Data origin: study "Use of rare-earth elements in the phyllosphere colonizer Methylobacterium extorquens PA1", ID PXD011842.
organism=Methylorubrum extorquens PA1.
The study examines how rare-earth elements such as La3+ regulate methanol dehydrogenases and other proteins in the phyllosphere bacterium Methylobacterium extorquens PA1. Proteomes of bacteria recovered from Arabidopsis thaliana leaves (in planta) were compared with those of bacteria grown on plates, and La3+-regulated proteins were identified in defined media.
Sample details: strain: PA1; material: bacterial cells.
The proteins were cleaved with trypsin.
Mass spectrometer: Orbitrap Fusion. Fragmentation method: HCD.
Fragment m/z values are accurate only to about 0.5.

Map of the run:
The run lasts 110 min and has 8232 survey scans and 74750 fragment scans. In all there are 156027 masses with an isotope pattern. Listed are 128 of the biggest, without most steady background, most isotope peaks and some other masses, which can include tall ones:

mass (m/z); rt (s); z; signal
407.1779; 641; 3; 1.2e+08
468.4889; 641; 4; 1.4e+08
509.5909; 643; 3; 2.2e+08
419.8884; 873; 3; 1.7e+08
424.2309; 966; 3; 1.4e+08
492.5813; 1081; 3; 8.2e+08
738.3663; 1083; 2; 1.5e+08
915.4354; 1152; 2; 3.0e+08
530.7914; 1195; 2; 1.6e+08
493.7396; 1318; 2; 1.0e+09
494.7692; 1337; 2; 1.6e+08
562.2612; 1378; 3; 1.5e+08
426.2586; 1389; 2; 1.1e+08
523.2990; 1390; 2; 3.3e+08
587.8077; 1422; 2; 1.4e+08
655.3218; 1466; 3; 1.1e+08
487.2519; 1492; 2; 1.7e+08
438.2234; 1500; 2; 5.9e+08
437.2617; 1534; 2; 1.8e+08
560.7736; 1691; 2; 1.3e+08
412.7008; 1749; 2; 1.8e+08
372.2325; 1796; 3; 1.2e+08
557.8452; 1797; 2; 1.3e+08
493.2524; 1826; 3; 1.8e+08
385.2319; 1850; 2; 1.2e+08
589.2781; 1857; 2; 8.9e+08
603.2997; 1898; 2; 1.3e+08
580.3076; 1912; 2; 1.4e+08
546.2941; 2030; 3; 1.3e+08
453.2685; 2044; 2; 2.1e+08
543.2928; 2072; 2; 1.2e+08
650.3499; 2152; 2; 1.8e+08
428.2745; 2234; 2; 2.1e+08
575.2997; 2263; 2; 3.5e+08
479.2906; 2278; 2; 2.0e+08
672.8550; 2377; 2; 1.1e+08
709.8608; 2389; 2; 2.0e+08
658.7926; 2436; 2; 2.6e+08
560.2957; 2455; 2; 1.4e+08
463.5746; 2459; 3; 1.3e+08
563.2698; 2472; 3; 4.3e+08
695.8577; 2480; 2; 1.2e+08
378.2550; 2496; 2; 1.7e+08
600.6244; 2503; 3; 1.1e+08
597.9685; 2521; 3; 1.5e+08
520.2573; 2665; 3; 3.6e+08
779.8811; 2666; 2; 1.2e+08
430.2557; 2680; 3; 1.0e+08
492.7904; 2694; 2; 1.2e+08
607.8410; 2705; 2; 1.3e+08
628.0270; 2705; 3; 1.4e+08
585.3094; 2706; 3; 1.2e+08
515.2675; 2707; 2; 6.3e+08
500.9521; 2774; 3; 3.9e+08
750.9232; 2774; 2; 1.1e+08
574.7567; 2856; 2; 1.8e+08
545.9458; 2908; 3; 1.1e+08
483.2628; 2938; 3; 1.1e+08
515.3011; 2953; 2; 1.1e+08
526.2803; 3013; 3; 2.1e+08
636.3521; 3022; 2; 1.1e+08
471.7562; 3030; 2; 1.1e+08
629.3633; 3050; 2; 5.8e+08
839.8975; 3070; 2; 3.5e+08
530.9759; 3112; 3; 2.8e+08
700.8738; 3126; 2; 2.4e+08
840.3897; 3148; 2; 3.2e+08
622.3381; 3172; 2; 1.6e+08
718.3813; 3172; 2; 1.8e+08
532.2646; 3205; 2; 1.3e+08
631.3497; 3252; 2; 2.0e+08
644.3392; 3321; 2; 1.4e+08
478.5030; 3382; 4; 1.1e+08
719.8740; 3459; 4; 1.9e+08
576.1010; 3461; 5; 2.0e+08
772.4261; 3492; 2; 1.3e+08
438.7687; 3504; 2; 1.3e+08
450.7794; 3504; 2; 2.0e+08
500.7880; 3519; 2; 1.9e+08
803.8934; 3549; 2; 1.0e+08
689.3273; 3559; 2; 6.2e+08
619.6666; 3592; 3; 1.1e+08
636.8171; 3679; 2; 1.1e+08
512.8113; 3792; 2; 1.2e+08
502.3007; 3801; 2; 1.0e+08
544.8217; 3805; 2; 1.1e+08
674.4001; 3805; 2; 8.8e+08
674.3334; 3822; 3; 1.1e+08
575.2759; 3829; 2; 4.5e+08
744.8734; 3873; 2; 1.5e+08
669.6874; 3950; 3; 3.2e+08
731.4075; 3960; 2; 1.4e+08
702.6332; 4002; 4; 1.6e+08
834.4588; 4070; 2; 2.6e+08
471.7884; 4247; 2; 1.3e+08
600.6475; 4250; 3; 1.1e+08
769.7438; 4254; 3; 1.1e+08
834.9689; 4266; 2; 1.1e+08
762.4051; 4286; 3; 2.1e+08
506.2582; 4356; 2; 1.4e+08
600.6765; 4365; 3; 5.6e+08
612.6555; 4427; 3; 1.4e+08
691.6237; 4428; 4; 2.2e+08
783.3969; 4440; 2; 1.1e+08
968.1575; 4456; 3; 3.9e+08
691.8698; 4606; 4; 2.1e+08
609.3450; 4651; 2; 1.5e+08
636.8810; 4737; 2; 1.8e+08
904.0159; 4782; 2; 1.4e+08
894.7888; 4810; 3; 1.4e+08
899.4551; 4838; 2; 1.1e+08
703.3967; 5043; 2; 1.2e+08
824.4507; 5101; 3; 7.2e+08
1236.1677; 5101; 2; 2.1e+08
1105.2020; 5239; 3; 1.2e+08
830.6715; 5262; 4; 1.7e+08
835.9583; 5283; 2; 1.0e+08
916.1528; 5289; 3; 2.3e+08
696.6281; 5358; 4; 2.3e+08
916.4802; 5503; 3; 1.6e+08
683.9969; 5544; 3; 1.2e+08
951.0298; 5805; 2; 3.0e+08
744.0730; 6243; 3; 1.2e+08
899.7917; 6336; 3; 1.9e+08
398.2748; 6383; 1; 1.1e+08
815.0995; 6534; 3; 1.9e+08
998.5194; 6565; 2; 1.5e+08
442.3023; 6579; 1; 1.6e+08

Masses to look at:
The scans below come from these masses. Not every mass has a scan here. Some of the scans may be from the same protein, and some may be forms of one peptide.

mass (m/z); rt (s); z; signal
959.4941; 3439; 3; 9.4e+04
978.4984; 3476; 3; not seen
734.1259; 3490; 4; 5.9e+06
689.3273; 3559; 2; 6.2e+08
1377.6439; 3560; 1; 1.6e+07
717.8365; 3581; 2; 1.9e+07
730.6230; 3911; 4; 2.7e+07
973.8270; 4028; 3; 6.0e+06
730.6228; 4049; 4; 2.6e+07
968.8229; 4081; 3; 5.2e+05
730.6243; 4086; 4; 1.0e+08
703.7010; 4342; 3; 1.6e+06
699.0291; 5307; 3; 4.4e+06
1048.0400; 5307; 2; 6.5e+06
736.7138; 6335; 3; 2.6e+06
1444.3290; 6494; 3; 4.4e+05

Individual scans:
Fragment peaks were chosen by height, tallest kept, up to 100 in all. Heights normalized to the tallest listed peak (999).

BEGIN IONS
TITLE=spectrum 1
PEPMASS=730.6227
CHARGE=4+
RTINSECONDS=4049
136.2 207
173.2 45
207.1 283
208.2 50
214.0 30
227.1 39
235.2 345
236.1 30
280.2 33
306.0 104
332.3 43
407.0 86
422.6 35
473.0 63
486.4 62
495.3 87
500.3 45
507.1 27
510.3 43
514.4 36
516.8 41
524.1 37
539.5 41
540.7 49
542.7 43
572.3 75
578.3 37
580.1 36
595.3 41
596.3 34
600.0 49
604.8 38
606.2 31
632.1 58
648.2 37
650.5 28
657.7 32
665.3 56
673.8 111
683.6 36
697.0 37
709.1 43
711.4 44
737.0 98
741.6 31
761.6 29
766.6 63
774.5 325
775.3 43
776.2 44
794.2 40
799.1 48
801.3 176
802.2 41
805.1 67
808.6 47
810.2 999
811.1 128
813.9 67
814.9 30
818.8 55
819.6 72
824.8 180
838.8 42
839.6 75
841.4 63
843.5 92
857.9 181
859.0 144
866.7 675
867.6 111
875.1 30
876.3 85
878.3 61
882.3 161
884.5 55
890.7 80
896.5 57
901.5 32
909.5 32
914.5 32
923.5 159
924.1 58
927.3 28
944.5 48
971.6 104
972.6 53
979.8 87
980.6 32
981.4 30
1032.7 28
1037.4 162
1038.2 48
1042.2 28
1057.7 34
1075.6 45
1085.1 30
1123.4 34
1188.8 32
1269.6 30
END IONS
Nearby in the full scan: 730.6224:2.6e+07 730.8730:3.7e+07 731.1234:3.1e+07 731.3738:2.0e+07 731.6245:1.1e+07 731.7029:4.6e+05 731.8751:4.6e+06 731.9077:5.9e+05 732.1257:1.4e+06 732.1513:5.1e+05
Peptide matches: no reliable match

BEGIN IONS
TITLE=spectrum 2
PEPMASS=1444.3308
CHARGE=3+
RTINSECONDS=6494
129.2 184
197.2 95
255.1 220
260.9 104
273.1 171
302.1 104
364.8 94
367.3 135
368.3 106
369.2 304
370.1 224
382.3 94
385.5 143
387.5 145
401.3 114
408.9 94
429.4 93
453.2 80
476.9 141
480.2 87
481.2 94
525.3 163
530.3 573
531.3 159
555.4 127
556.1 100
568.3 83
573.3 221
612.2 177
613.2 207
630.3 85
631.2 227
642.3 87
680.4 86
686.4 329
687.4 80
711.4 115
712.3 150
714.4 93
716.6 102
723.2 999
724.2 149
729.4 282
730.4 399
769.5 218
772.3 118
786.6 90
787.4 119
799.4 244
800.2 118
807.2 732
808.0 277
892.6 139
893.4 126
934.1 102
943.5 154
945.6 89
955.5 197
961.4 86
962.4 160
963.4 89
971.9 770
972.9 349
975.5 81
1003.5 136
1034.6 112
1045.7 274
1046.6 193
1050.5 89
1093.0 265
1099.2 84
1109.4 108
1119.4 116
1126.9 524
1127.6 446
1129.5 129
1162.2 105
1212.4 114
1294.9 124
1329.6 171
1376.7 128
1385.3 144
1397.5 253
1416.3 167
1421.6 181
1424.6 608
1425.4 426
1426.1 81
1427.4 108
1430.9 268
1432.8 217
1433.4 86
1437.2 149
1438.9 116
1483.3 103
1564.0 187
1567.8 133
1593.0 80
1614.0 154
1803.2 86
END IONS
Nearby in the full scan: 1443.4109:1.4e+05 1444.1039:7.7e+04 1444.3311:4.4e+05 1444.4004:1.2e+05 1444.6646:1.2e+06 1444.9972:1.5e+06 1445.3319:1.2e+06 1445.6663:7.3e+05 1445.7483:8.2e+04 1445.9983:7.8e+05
Peptide matches:
  (+43.01)-IGGGTNWGWYAYDPGTNLIYFGTGNPAPWNETMRPGDNK (30%)
Source protein: Methanol dehydrogenase, alpha subunit (mxaF, A0A1P8QPB7, Methylorubrum extorquens), if the peptide is right
Identified fragments: y5 = 530.3, y6 = 686.4, y12++ = 723.2, y14++ = 807.2, y18++ = 971.9, y20++ = 1126.9, y26++ = 1424.6, b5 = 429.4, b7 = 729.4, y7-H2O = 799.4, b6-H2O = 525.3, b7-H2O = 711.4, b7-NH3 = 712.3, b8-NH3 = 769.5, b9-NH3 = 955.5, a1 or y1-H2O = 129.2, y16++ or y24-H2O+++ = 892.6, y11-H2O or y35-H2O+++ = 1329.6, y5 isotope = 531.3, y6 isotope = 687.4

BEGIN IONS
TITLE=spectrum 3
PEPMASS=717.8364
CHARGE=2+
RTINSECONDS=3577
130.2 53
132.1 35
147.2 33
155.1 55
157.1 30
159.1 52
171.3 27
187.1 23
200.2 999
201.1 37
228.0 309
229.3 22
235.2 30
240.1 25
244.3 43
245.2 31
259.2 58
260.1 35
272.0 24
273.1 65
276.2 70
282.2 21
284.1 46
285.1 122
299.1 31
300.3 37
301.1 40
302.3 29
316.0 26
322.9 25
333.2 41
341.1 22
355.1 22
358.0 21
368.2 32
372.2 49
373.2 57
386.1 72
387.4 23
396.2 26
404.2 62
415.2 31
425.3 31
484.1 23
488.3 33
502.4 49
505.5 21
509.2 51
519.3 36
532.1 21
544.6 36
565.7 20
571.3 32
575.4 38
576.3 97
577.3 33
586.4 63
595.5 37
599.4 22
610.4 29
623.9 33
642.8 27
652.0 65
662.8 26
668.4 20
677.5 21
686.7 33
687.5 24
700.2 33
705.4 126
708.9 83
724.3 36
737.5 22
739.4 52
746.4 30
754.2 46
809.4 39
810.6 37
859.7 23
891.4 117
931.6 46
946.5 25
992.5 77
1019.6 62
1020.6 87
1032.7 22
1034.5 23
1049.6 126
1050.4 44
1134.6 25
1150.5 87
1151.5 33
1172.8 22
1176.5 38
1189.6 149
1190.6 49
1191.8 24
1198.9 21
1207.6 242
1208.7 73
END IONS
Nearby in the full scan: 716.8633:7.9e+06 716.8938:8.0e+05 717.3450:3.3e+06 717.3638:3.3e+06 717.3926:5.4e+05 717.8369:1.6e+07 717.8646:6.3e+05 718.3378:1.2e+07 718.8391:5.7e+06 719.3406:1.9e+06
Peptide matches:
  (+57.02)-GLGTGTWEGDAWK (65%)
Source protein: Methanol dehydrogenase, alpha subunit (mxaF, A0A1P8QPB7, Methylorubrum extorquens), if the peptide is right
Identified fragments: y1 = 147.2, y2 = 333.2, y3 = 404.2, y4 = 519.3, y5 = 576.3, y6 = 705.4, y7 = 891.4, y8 = 992.5, y9 = 1049.6, y10 = 1150.5, y11 = 1207.6, b2 = 228.0, b3 = 285.1, y11-H2O = 1189.6, b4-H2O = 368.2, b5-H2O = 425.3, a2 = 200.2, a5 = 415.2, parent-H2O++ = 708.9, immonium W = 159.1, y5 isotope = 577.3, y9 isotope = 1050.4, y10 isotope = 1151.5, y11 isotope = 1208.7

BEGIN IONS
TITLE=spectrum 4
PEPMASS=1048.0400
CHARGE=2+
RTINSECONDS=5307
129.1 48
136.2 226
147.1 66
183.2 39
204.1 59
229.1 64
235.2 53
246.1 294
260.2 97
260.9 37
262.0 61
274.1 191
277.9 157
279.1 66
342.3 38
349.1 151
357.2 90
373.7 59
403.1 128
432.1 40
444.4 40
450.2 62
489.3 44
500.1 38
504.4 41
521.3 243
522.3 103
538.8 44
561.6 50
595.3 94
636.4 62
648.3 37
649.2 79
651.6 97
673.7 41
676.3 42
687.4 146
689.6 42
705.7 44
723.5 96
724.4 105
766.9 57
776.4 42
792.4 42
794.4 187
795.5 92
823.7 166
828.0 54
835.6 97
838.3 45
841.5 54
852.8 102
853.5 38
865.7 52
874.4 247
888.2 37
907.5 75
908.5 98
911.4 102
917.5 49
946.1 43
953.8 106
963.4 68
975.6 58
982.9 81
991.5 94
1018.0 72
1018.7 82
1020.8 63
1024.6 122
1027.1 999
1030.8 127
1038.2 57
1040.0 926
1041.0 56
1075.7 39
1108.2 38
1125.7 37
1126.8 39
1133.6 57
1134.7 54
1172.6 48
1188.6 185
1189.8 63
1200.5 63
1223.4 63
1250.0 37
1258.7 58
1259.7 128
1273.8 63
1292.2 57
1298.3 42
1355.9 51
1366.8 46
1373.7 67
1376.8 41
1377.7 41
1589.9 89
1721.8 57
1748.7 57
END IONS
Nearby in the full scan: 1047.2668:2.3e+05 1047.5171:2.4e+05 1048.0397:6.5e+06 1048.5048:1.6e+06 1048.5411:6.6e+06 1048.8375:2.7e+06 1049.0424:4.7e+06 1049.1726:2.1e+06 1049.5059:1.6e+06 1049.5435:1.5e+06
Peptide matches:
  (+43.01)-AYATGPDKDLLLASDFNIK (85%)
Source protein: Methanol dehydrogenase, alpha subunit (mxaF, A0A1P8QPB7, Methylorubrum extorquens)
Identified fragments: y1 = 147.1, y2 = 260.2, y4 = 521.3, y5 = 636.4, y6 = 723.5, y7 = 794.4, y8 = 907.5, y10 = 1133.6, y12 = 1376.8, y15++ = 823.7, y16++ = 874.4, y18++ = 991.5, b2 = 277.9, b3 = 349.1, b4 = 450.2, b11 = 1188.6, b12++ = 651.6, b16 = 1721.8, y1-H2O = 129.1, y3-NH3 = 357.2, y7-H2O = 776.4, b4-H2O = 432.1, b5-H2O = 489.3, immonium Y = 136.2, y4 isotope = 522.3, y7 isotope = 795.5, b11 isotope = 1189.8, y12 isotope = 1377.7

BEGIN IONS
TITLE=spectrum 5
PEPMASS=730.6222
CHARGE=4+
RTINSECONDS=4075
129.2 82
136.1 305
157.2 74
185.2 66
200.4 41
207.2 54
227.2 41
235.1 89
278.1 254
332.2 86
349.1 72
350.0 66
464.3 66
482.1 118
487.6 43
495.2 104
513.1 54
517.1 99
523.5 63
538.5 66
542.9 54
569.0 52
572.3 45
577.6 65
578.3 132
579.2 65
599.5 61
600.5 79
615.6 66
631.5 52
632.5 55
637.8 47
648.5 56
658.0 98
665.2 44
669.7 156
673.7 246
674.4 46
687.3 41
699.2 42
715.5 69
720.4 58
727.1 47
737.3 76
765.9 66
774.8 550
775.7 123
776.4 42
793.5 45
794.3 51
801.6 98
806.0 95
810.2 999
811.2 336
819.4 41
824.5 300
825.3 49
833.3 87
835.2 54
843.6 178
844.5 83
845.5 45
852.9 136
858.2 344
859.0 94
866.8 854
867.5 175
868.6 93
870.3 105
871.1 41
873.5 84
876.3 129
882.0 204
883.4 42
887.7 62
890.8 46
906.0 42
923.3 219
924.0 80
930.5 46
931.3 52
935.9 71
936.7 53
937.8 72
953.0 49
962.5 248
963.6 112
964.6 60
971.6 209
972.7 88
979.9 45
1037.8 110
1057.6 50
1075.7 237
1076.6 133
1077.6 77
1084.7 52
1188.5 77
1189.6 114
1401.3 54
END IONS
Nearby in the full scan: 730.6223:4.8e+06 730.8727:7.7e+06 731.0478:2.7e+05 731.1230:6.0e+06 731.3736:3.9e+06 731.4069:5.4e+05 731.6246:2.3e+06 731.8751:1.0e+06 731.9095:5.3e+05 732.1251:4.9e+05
Relative to scan 4, the neutral mass is about 824.39 Da heavier. Shared peaks include that scan's b2. Shifted by that mass: scan 4's y1 to 971.6 (y8 here), y2 to 1084.7 (y9 here).
Peptide matches:
  (+43.01)-AYATGPDKDLLLASDFNIKNPHYGQK (65%)
Source protein: Methanol dehydrogenase, alpha subunit (mxaF, A0A1P8QPB7, Methylorubrum extorquens), if the peptide is right
Identified fragments: y4 = 495.2, y5 = 632.5, y7 = 843.6, y8 = 971.6, y9 = 1084.7, y9++ = 542.9, y11++ = 673.7, y13++ = 774.8, y14++ = 810.2, y15++ = 866.8, y15+++ = 578.3, y16++ = 923.3, y17++ = 979.9, y22+++ = 824.5, y23+++ = 858.2, b2 = 278.1, b9 = 962.5, b9++ = 482.1, b10 = 1075.7, y1-H2O = 129.2, b10-H2O = 1057.6, y3 or b3-NH3 = 332.2, immonium Y = 136.1, y7 isotope = 844.5, b9 isotope = 963.6, y8 isotope = 972.7, b10 isotope = 1076.6

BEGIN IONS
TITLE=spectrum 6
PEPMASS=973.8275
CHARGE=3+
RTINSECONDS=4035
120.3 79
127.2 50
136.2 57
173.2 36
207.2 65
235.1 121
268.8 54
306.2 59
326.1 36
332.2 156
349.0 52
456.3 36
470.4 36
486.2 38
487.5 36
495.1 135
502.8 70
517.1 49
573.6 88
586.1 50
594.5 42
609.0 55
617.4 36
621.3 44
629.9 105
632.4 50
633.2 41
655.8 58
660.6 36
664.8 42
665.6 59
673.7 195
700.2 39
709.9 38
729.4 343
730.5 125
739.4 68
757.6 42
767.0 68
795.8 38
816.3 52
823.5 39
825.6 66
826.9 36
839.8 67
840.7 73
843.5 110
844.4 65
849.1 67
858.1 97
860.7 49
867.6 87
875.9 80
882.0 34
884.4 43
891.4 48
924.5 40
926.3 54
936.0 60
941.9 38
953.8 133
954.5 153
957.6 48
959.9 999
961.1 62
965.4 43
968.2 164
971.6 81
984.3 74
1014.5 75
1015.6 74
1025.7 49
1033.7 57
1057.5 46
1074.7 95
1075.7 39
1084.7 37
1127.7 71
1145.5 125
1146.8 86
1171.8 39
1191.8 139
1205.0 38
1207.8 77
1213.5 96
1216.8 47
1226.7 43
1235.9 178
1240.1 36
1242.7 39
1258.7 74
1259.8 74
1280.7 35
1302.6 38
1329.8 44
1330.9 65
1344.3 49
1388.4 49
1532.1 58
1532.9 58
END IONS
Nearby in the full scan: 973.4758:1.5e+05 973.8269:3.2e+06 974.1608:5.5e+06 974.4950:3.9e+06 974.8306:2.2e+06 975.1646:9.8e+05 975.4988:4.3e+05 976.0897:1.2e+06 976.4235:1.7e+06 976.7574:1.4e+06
Peptide matches: no reliable match

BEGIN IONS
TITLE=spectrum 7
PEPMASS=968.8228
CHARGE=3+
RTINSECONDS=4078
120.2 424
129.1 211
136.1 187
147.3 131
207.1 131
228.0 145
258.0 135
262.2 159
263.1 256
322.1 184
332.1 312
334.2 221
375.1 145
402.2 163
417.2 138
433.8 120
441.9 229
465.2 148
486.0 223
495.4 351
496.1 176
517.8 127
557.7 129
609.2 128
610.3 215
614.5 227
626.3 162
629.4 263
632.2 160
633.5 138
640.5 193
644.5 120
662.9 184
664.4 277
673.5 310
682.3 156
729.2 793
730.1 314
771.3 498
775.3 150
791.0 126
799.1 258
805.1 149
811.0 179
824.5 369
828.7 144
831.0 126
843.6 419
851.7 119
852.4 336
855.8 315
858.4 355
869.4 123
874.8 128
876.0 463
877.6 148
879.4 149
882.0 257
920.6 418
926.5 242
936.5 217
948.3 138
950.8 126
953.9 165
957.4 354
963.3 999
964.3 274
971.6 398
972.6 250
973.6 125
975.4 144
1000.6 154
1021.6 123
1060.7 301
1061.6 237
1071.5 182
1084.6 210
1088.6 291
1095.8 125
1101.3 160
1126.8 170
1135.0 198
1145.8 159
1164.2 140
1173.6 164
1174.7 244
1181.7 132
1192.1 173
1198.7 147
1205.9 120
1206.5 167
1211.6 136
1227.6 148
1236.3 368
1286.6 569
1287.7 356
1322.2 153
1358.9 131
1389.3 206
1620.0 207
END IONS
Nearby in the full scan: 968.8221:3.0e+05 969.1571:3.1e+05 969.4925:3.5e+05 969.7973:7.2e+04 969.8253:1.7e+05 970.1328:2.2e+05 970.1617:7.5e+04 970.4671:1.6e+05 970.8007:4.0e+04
Peptide matches:
  (+27.99)-AYATGPDKDLLLASDFNIKNPHYGQK (75%)
Source protein: Methanol dehydrogenase, alpha subunit (mxaF, A0A1P8QPB7, Methylorubrum extorquens), if the peptide is right
Identified fragments: y1 = 147.3, y3 = 332.1, y4 = 495.4, y5 = 632.2, y6 = 729.2, y7 = 843.6, y8 = 971.6, y9 = 1084.6, y10 = 1198.7, y11++ = 673.5, y19++ = 1101.3, y22+++ = 824.5, y24++ = 1322.2, b2 = 263.1, b3 = 334.2, b10 = 1060.7, b11 = 1173.6, b20++ = 1088.6, b22++ = 1205.9, b25+++ = 920.6, y10-NH3 = 1181.7, b12 or y23++ = 1286.6, immonium F = 120.2, immonium Y = 136.1, y6 isotope = 730.1, y8 isotope = 972.6, b10 isotope = 1061.6

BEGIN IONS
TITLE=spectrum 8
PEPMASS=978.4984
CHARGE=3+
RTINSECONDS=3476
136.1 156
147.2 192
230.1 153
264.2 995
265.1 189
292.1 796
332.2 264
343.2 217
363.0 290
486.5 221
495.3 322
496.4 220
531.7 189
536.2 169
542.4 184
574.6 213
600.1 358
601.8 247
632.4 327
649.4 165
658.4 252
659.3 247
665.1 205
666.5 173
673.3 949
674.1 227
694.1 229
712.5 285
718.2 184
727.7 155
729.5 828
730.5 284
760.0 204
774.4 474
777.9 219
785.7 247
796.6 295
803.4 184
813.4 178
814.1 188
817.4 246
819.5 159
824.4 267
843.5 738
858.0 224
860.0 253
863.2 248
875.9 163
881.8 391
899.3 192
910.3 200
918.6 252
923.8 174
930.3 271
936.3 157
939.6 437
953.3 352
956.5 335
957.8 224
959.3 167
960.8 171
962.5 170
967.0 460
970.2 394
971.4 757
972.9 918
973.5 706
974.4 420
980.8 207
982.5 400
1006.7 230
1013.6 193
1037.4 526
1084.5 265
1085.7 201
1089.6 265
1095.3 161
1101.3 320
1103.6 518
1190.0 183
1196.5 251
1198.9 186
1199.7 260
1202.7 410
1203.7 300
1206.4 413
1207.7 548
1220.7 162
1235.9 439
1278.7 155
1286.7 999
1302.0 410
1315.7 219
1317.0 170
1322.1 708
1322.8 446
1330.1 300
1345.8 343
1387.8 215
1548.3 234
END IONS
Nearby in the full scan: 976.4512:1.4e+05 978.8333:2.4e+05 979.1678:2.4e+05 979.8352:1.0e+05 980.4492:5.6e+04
Peptide matches:
  (+57.02)-AYATGPDKDLLLASDFNIKNPHYGQK (45%)
Source protein: Methanol dehydrogenase, alpha subunit (mxaF, A0A1P8QPB7, Methylorubrum extorquens), if the peptide is right
Identified fragments: y1 = 147.2, y3 = 332.2, y4 = 495.3, y5 = 632.4, y6 = 729.5, y7 = 843.5, y8 = 971.4, y8++ = 486.5, y9 = 1084.5, y10++ = 600.1, y11 = 1345.8, y13++ = 774.4, y18++ = 1037.4, y19++ = 1101.3, y22++ = 1235.9, y22+++ = 824.4, y24++ = 1322.1, y24+++ = 881.8, b2 = 292.1, b10 = 1089.6, b11 = 1202.7, b12 = 1315.7, b12++ = 658.4, b13++ = 694.1, b20++ = 1103.6, b22+++ = 814.1, b23++ = 1302.0, b24++ = 1330.1, a2 = 264.2, parent-H2O+++ = 972.9, immonium Y = 136.1, y6 isotope = 730.5, y9 isotope = 1085.7, b11 isotope = 1203.7

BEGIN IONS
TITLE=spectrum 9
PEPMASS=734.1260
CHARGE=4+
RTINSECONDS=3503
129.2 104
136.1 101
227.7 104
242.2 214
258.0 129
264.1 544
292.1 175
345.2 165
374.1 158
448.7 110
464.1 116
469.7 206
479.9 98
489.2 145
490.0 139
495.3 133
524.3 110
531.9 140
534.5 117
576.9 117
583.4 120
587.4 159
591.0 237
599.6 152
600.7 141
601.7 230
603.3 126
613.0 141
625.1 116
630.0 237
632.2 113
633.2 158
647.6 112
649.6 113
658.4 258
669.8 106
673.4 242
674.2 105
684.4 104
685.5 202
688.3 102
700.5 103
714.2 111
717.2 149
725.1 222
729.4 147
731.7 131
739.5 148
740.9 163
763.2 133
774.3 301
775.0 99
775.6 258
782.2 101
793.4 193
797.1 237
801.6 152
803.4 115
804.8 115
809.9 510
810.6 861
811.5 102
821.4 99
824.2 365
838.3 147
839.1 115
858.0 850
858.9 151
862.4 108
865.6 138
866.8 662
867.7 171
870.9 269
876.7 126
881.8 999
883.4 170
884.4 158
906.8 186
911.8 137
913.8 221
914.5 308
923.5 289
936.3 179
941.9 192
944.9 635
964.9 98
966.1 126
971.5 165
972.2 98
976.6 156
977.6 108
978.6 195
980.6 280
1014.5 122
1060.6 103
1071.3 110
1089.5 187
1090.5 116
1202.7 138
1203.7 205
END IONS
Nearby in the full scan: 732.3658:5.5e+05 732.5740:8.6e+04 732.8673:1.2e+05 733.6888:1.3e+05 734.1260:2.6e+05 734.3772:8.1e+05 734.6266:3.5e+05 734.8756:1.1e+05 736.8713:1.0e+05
Peptide matches:
  (+57.02)-AYATGPDKDLLLASDFNIKNPHYGQK (50%)
Source protein: Methanol dehydrogenase, alpha subunit (mxaF, A0A1P8QPB7, Methylorubrum extorquens), if the peptide is right
Identified fragments: y4 = 495.3, y5 = 632.2, y6 = 729.4, y8 = 971.5, y13++ = 774.3, y14++ = 809.9, y15++ = 866.8, y22+++ = 824.2, y23+++ = 858.0, y24+++ = 881.8, b2 = 292.1, b4 = 464.1, b9 = 976.6, b10 = 1089.5, b11 = 1202.7, b12++ = 658.4, a2 = 264.1, immonium Y = 136.1, b9 isotope = 977.6, b10 isotope = 1090.5

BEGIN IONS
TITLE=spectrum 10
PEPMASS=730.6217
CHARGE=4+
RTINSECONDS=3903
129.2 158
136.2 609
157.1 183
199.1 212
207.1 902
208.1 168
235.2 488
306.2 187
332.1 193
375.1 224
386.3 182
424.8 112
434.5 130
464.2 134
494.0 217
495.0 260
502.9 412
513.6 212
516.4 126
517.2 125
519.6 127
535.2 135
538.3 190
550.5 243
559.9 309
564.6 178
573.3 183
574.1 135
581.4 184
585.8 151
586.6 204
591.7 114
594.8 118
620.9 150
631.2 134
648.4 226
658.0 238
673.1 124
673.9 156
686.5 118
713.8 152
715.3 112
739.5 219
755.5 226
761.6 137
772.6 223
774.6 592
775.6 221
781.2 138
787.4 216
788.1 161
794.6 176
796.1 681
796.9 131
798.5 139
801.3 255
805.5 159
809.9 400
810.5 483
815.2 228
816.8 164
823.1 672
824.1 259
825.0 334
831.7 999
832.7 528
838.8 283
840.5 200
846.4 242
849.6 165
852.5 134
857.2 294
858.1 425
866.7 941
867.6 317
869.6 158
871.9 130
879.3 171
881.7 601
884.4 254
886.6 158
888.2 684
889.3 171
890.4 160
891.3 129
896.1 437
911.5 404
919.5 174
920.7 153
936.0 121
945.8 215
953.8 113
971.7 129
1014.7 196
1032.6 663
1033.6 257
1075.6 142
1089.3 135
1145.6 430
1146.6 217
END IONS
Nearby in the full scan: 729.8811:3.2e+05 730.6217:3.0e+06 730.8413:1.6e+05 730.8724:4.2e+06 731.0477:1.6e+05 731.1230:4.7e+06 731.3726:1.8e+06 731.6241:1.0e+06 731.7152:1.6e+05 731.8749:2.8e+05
Peptide matches: unidentified

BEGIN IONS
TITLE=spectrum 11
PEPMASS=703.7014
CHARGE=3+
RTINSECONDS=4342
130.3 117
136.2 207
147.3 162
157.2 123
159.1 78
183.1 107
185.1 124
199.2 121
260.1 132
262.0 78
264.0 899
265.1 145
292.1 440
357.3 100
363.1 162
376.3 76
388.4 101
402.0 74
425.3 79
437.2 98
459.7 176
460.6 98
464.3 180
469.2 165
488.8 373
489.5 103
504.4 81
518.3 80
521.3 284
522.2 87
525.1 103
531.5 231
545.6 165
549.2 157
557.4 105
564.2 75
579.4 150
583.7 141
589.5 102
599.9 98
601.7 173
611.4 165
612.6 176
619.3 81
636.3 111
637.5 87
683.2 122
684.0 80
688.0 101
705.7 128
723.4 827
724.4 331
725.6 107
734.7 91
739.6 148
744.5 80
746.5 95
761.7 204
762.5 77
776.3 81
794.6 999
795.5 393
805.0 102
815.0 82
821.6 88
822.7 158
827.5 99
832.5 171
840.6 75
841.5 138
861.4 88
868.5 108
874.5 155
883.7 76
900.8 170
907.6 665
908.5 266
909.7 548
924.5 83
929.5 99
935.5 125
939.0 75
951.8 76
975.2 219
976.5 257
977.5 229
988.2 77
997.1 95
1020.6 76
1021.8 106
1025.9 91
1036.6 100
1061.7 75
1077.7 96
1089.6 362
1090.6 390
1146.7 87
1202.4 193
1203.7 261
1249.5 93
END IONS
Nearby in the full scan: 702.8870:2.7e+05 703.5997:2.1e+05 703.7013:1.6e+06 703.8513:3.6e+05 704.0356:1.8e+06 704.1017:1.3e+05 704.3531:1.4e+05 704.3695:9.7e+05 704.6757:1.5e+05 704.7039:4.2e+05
Compared with scan 4, this peptide measures about 14.02 Da heavier. Shared peaks include scan 4's y1, y2, y5, y6, y7 and y8. Moved by the same mass: scan 4's b2 to 292.1, b3 to 363.1, b4 to 464.3.
Peptide matches:
  (+57.02)-AYATGPDKDLLLASDFNIK (75%)
Source protein: Methanol dehydrogenase, alpha subunit (mxaF, A0A1P8QPB7, Methylorubrum extorquens), if the peptide is right
Identified fragments: y1 = 147.3, y2 = 260.1, y5 = 636.3, y6 = 723.4, y7 = 794.6, y8 = 907.6, y9 = 1020.6, y13++ = 746.5, y17++ = 909.7, b2 = 292.1, b3 = 363.1, b4 = 464.3, b8 = 861.4, b9 = 976.5, b9++ = 488.8, b10 = 1089.6, b10++ = 545.6, b16++ = 868.5, y3-NH3 = 357.3, y5-NH3 = 619.3, a2 = 264.0, b5 or y4 = 521.3, immonium Y = 136.2, y6 isotope = 724.4, y7 isotope = 795.5, y8 isotope = 908.5

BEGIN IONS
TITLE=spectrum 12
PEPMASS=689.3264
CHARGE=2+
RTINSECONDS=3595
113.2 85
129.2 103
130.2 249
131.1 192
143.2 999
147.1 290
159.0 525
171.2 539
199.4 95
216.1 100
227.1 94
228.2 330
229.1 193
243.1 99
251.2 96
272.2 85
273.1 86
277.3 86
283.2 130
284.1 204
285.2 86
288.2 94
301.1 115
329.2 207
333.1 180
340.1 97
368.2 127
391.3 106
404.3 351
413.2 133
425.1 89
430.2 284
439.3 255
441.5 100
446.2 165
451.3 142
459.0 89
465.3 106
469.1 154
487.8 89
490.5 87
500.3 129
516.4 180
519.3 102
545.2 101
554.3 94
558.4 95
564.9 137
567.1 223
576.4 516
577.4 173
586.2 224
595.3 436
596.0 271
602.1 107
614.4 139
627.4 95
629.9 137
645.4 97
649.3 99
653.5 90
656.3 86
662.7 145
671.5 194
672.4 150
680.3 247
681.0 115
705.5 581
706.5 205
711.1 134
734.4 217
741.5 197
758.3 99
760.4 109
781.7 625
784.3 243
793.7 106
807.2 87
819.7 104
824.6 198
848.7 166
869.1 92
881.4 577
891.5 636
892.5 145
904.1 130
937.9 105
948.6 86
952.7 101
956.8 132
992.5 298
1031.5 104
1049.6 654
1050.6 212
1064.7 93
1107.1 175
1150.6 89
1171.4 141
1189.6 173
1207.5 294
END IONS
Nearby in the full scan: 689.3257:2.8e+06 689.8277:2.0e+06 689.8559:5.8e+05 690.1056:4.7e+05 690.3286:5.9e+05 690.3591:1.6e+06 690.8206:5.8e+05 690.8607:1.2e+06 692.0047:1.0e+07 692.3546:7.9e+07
Peptide matches:
  GLGTGTWEGDAWK (99%)
Source protein: Methanol dehydrogenase, alpha subunit (mxaF, A0A1P8QPB7, Methylorubrum extorquens)
Identified fragments: y1 = 147.1, y2 = 333.1, y3 = 404.3, y4 = 519.3, y5 = 576.4, y6 = 705.5, y7 = 891.5, y8 = 992.5, y9 = 1049.6, y10 = 1150.6, y11 = 1207.5, b2 = 171.2, b3 = 228.2, b4 = 329.2, y1-H2O = 129.2, y9-H2O = 1031.5, y11-H2O = 1189.6, y11-H2O++ = 595.3, b5-H2O = 368.2, a2 = 143.2, parent-H2O++ = 680.3, immonium W = 159.0, y5 isotope = 577.4, y6 isotope = 706.5, y7 isotope = 892.5, y9 isotope = 1050.6

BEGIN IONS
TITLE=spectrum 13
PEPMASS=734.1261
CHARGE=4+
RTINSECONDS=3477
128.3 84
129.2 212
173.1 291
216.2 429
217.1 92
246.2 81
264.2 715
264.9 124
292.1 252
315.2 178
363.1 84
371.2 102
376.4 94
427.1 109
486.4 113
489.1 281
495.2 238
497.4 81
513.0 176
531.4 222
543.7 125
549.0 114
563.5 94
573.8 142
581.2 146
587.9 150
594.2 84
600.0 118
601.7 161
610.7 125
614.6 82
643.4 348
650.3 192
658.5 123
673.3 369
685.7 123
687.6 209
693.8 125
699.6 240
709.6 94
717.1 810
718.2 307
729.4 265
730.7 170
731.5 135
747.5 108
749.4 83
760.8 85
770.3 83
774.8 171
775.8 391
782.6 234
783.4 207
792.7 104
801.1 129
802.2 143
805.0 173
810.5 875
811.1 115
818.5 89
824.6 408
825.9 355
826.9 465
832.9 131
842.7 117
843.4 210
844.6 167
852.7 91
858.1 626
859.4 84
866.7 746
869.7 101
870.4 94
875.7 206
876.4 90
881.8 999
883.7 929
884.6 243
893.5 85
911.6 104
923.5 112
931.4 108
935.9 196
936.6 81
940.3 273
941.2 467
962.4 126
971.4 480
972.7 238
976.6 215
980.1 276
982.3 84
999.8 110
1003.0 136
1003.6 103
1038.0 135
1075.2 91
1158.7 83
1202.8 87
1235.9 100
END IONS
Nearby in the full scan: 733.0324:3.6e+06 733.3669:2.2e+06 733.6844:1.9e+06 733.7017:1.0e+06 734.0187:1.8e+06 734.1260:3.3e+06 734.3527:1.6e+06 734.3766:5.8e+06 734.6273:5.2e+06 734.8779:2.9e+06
Peptide matches:
  (+57.02)-AYATGPDKDLLLASDFNIKNPHYGQK (40%)
Source protein: Methanol dehydrogenase, alpha subunit (mxaF, A0A1P8QPB7, Methylorubrum extorquens), if the peptide is right
Identified fragments: y4 = 495.2, y6 = 729.4, y7 = 843.4, y8 = 971.4, y11++ = 673.3, y15++ = 866.7, y20++ = 1158.7, y22++ = 1235.9, y23+++ = 858.1, y24+++ = 881.8, b2 = 292.1, b3 = 363.1, b9 = 976.6, b11 = 1202.8, b12++ = 658.5, b13++ = 693.8, b18++ = 982.3, y3-NH3 = 315.2, a2 = 264.2, b1 or y1-H2O = 129.2

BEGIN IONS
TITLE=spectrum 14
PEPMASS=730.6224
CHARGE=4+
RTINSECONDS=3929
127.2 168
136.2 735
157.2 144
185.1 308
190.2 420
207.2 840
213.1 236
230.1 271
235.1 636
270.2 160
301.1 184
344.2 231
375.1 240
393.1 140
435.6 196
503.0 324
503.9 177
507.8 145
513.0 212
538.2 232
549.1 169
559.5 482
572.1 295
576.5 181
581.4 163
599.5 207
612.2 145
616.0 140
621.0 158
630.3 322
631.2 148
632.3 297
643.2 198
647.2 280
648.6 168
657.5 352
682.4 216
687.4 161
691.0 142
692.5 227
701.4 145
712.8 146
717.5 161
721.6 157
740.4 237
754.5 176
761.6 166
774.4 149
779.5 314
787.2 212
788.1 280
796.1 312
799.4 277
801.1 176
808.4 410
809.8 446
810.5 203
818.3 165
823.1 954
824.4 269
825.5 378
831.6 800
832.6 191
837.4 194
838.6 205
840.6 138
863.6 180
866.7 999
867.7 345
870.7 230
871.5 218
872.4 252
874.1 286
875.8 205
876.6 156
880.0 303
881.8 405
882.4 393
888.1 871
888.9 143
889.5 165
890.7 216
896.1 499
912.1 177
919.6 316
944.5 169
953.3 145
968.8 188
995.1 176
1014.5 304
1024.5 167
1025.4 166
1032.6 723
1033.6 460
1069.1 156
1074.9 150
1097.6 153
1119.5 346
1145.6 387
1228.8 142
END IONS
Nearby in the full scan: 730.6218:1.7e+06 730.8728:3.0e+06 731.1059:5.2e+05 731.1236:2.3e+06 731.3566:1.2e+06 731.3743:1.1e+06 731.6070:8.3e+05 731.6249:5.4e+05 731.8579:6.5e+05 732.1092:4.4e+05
Peptide matches: not identified

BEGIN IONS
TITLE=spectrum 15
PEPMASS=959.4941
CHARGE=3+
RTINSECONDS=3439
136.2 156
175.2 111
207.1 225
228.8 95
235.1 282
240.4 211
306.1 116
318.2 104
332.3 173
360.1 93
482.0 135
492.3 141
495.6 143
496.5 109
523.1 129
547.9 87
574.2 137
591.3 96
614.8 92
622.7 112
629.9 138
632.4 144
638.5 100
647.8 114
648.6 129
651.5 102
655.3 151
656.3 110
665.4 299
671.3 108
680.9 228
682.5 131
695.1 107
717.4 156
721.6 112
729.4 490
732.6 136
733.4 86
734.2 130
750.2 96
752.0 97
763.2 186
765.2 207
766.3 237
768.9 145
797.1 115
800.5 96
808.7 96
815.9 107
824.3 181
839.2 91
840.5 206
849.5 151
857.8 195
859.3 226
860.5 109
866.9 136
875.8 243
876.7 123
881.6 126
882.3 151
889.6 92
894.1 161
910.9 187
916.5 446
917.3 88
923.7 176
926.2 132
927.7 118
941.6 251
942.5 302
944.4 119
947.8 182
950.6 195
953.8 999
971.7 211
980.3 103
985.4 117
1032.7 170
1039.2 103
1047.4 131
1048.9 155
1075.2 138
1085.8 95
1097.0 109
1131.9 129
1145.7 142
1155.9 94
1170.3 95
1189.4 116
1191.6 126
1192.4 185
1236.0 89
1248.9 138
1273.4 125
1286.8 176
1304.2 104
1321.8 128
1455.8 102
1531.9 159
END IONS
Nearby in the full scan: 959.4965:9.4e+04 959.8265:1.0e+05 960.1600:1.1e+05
Peptide matches:
  AYATGPDKDLLLASDFNIKNPHYGQK (98%)
Source protein: Methanol dehydrogenase, alpha subunit (mxaF, A0A1P8QPB7, Methylorubrum extorquens)
Identified fragments: y3 = 332.3, y5 = 632.4, y6 = 729.4, y8 = 971.7, y22++ = 1236.0, y24++ = 1321.8, b2 = 235.1, b3 = 306.1, b10 = 1032.7, b11 = 1145.7, b12++ = 629.9, b13++ = 665.4, b15 = 1531.9, b22++ = 1191.6, b23++ = 1273.4, a2 = 207.1, immonium Y = 136.2

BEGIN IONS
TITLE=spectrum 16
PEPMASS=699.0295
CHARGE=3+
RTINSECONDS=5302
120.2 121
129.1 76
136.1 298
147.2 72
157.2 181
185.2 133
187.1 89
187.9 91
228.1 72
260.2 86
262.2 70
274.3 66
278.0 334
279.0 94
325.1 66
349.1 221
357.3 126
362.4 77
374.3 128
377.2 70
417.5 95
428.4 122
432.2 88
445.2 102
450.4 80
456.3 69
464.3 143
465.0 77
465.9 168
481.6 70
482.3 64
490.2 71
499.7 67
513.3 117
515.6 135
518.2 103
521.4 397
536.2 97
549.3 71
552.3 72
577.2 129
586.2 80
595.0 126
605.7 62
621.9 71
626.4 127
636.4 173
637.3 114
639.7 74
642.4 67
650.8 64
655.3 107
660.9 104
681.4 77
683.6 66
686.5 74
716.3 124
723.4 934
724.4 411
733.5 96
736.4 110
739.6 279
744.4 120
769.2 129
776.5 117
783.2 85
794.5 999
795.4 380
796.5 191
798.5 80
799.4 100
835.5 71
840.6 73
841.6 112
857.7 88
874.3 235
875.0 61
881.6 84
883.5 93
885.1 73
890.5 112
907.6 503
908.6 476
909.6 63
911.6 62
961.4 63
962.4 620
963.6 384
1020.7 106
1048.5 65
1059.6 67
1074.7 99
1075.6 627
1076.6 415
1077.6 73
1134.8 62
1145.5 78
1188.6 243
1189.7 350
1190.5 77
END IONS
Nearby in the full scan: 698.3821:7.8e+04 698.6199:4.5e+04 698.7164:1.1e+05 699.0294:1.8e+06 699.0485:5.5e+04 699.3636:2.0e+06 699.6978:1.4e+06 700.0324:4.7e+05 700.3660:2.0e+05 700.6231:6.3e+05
Same neutral mass as scan 4, at another charge and at about the same time. The peaks in common include that scan's b11, y1, y4, y5, y6, y7, y8 and y16++.
Peptide matches:
  (+43.01)-AYATGPDKDLLLASDFNIK (85%)
Source protein: Methanol dehydrogenase, alpha subunit (mxaF, A0A1P8QPB7, Methylorubrum extorquens)
Identified fragments: y1 = 147.2, y3 = 374.3, y4 = 521.4, y5 = 636.4, y6 = 723.4, y6++ = 362.4, y7 = 794.5, y8 = 907.6, y9 = 1020.7, y16++ = 874.3, b2 = 278.0, b3 = 349.1, b4 = 450.4, b9 = 962.4, b10 = 1075.6, b11 = 1188.6, b11++ = 595.0, y1-H2O = 129.1, y3-NH3 = 357.3, y8-NH3 = 890.5, b4-H2O = 432.2, b12-H2O++ = 642.4, y2 or b2-H2O = 260.2, immonium F = 120.2, immonium Y = 136.1, y6 isotope = 724.4, y7 isotope = 795.4, b9 isotope = 963.6, b10 isotope = 1076.6

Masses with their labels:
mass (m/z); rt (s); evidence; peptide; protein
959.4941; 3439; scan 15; AYATGPDKDLLLASDFNIKNPHYGQK; mxaF
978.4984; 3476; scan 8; (+57.02)-AYATGPDKDLLLASDFNIKNPHYGQK (only a guess); mxaF, if the peptide is right
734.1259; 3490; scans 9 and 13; (+57.02)-AYATGPDKDLLLASDFNIKNPHYGQK (uncertain); mxaF, if the peptide is right
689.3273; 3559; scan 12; GLGTGTWEGDAWK; mxaF
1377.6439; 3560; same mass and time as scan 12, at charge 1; GLGTGTWEGDAWK; mxaF
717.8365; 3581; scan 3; (+57.02)-GLGTGTWEGDAWK (uncertain); mxaF, if the peptide is right
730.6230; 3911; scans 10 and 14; unlabelled; -
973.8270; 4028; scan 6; unlabelled; -
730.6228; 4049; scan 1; unlabelled; -
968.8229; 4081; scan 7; (+27.99)-AYATGPDKDLLLASDFNIKNPHYGQK (uncertain); mxaF, if the peptide is right
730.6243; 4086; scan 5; (+43.01)-AYATGPDKDLLLASDFNIKNPHYGQK (uncertain); mxaF, if the peptide is right
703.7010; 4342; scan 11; (+57.02)-AYATGPDKDLLLASDFNIK (uncertain); mxaF, if the peptide is right
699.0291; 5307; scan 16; (+43.01)-AYATGPDKDLLLASDFNIK; mxaF
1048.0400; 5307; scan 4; (+43.01)-AYATGPDKDLLLASDFNIK; mxaF
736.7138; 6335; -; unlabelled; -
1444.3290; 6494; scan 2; (+43.01)-IGGGTNWGWYAYDPGTNLIYFGTGNPAPWNETMRPGDNK (only a guess); mxaF, if the peptide is right

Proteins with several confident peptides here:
- Scans 4, 12, 15 and 16: 3 peptides of Methanol dehydrogenase, alpha subunit (mxaF, A0A1P8QPB7, Methylorubrum extorquens). These scans cover residues 225-263 of its 626 residues. Scans 2, 3, 5, 7, 8, 9, 11 and 13 may belong here too.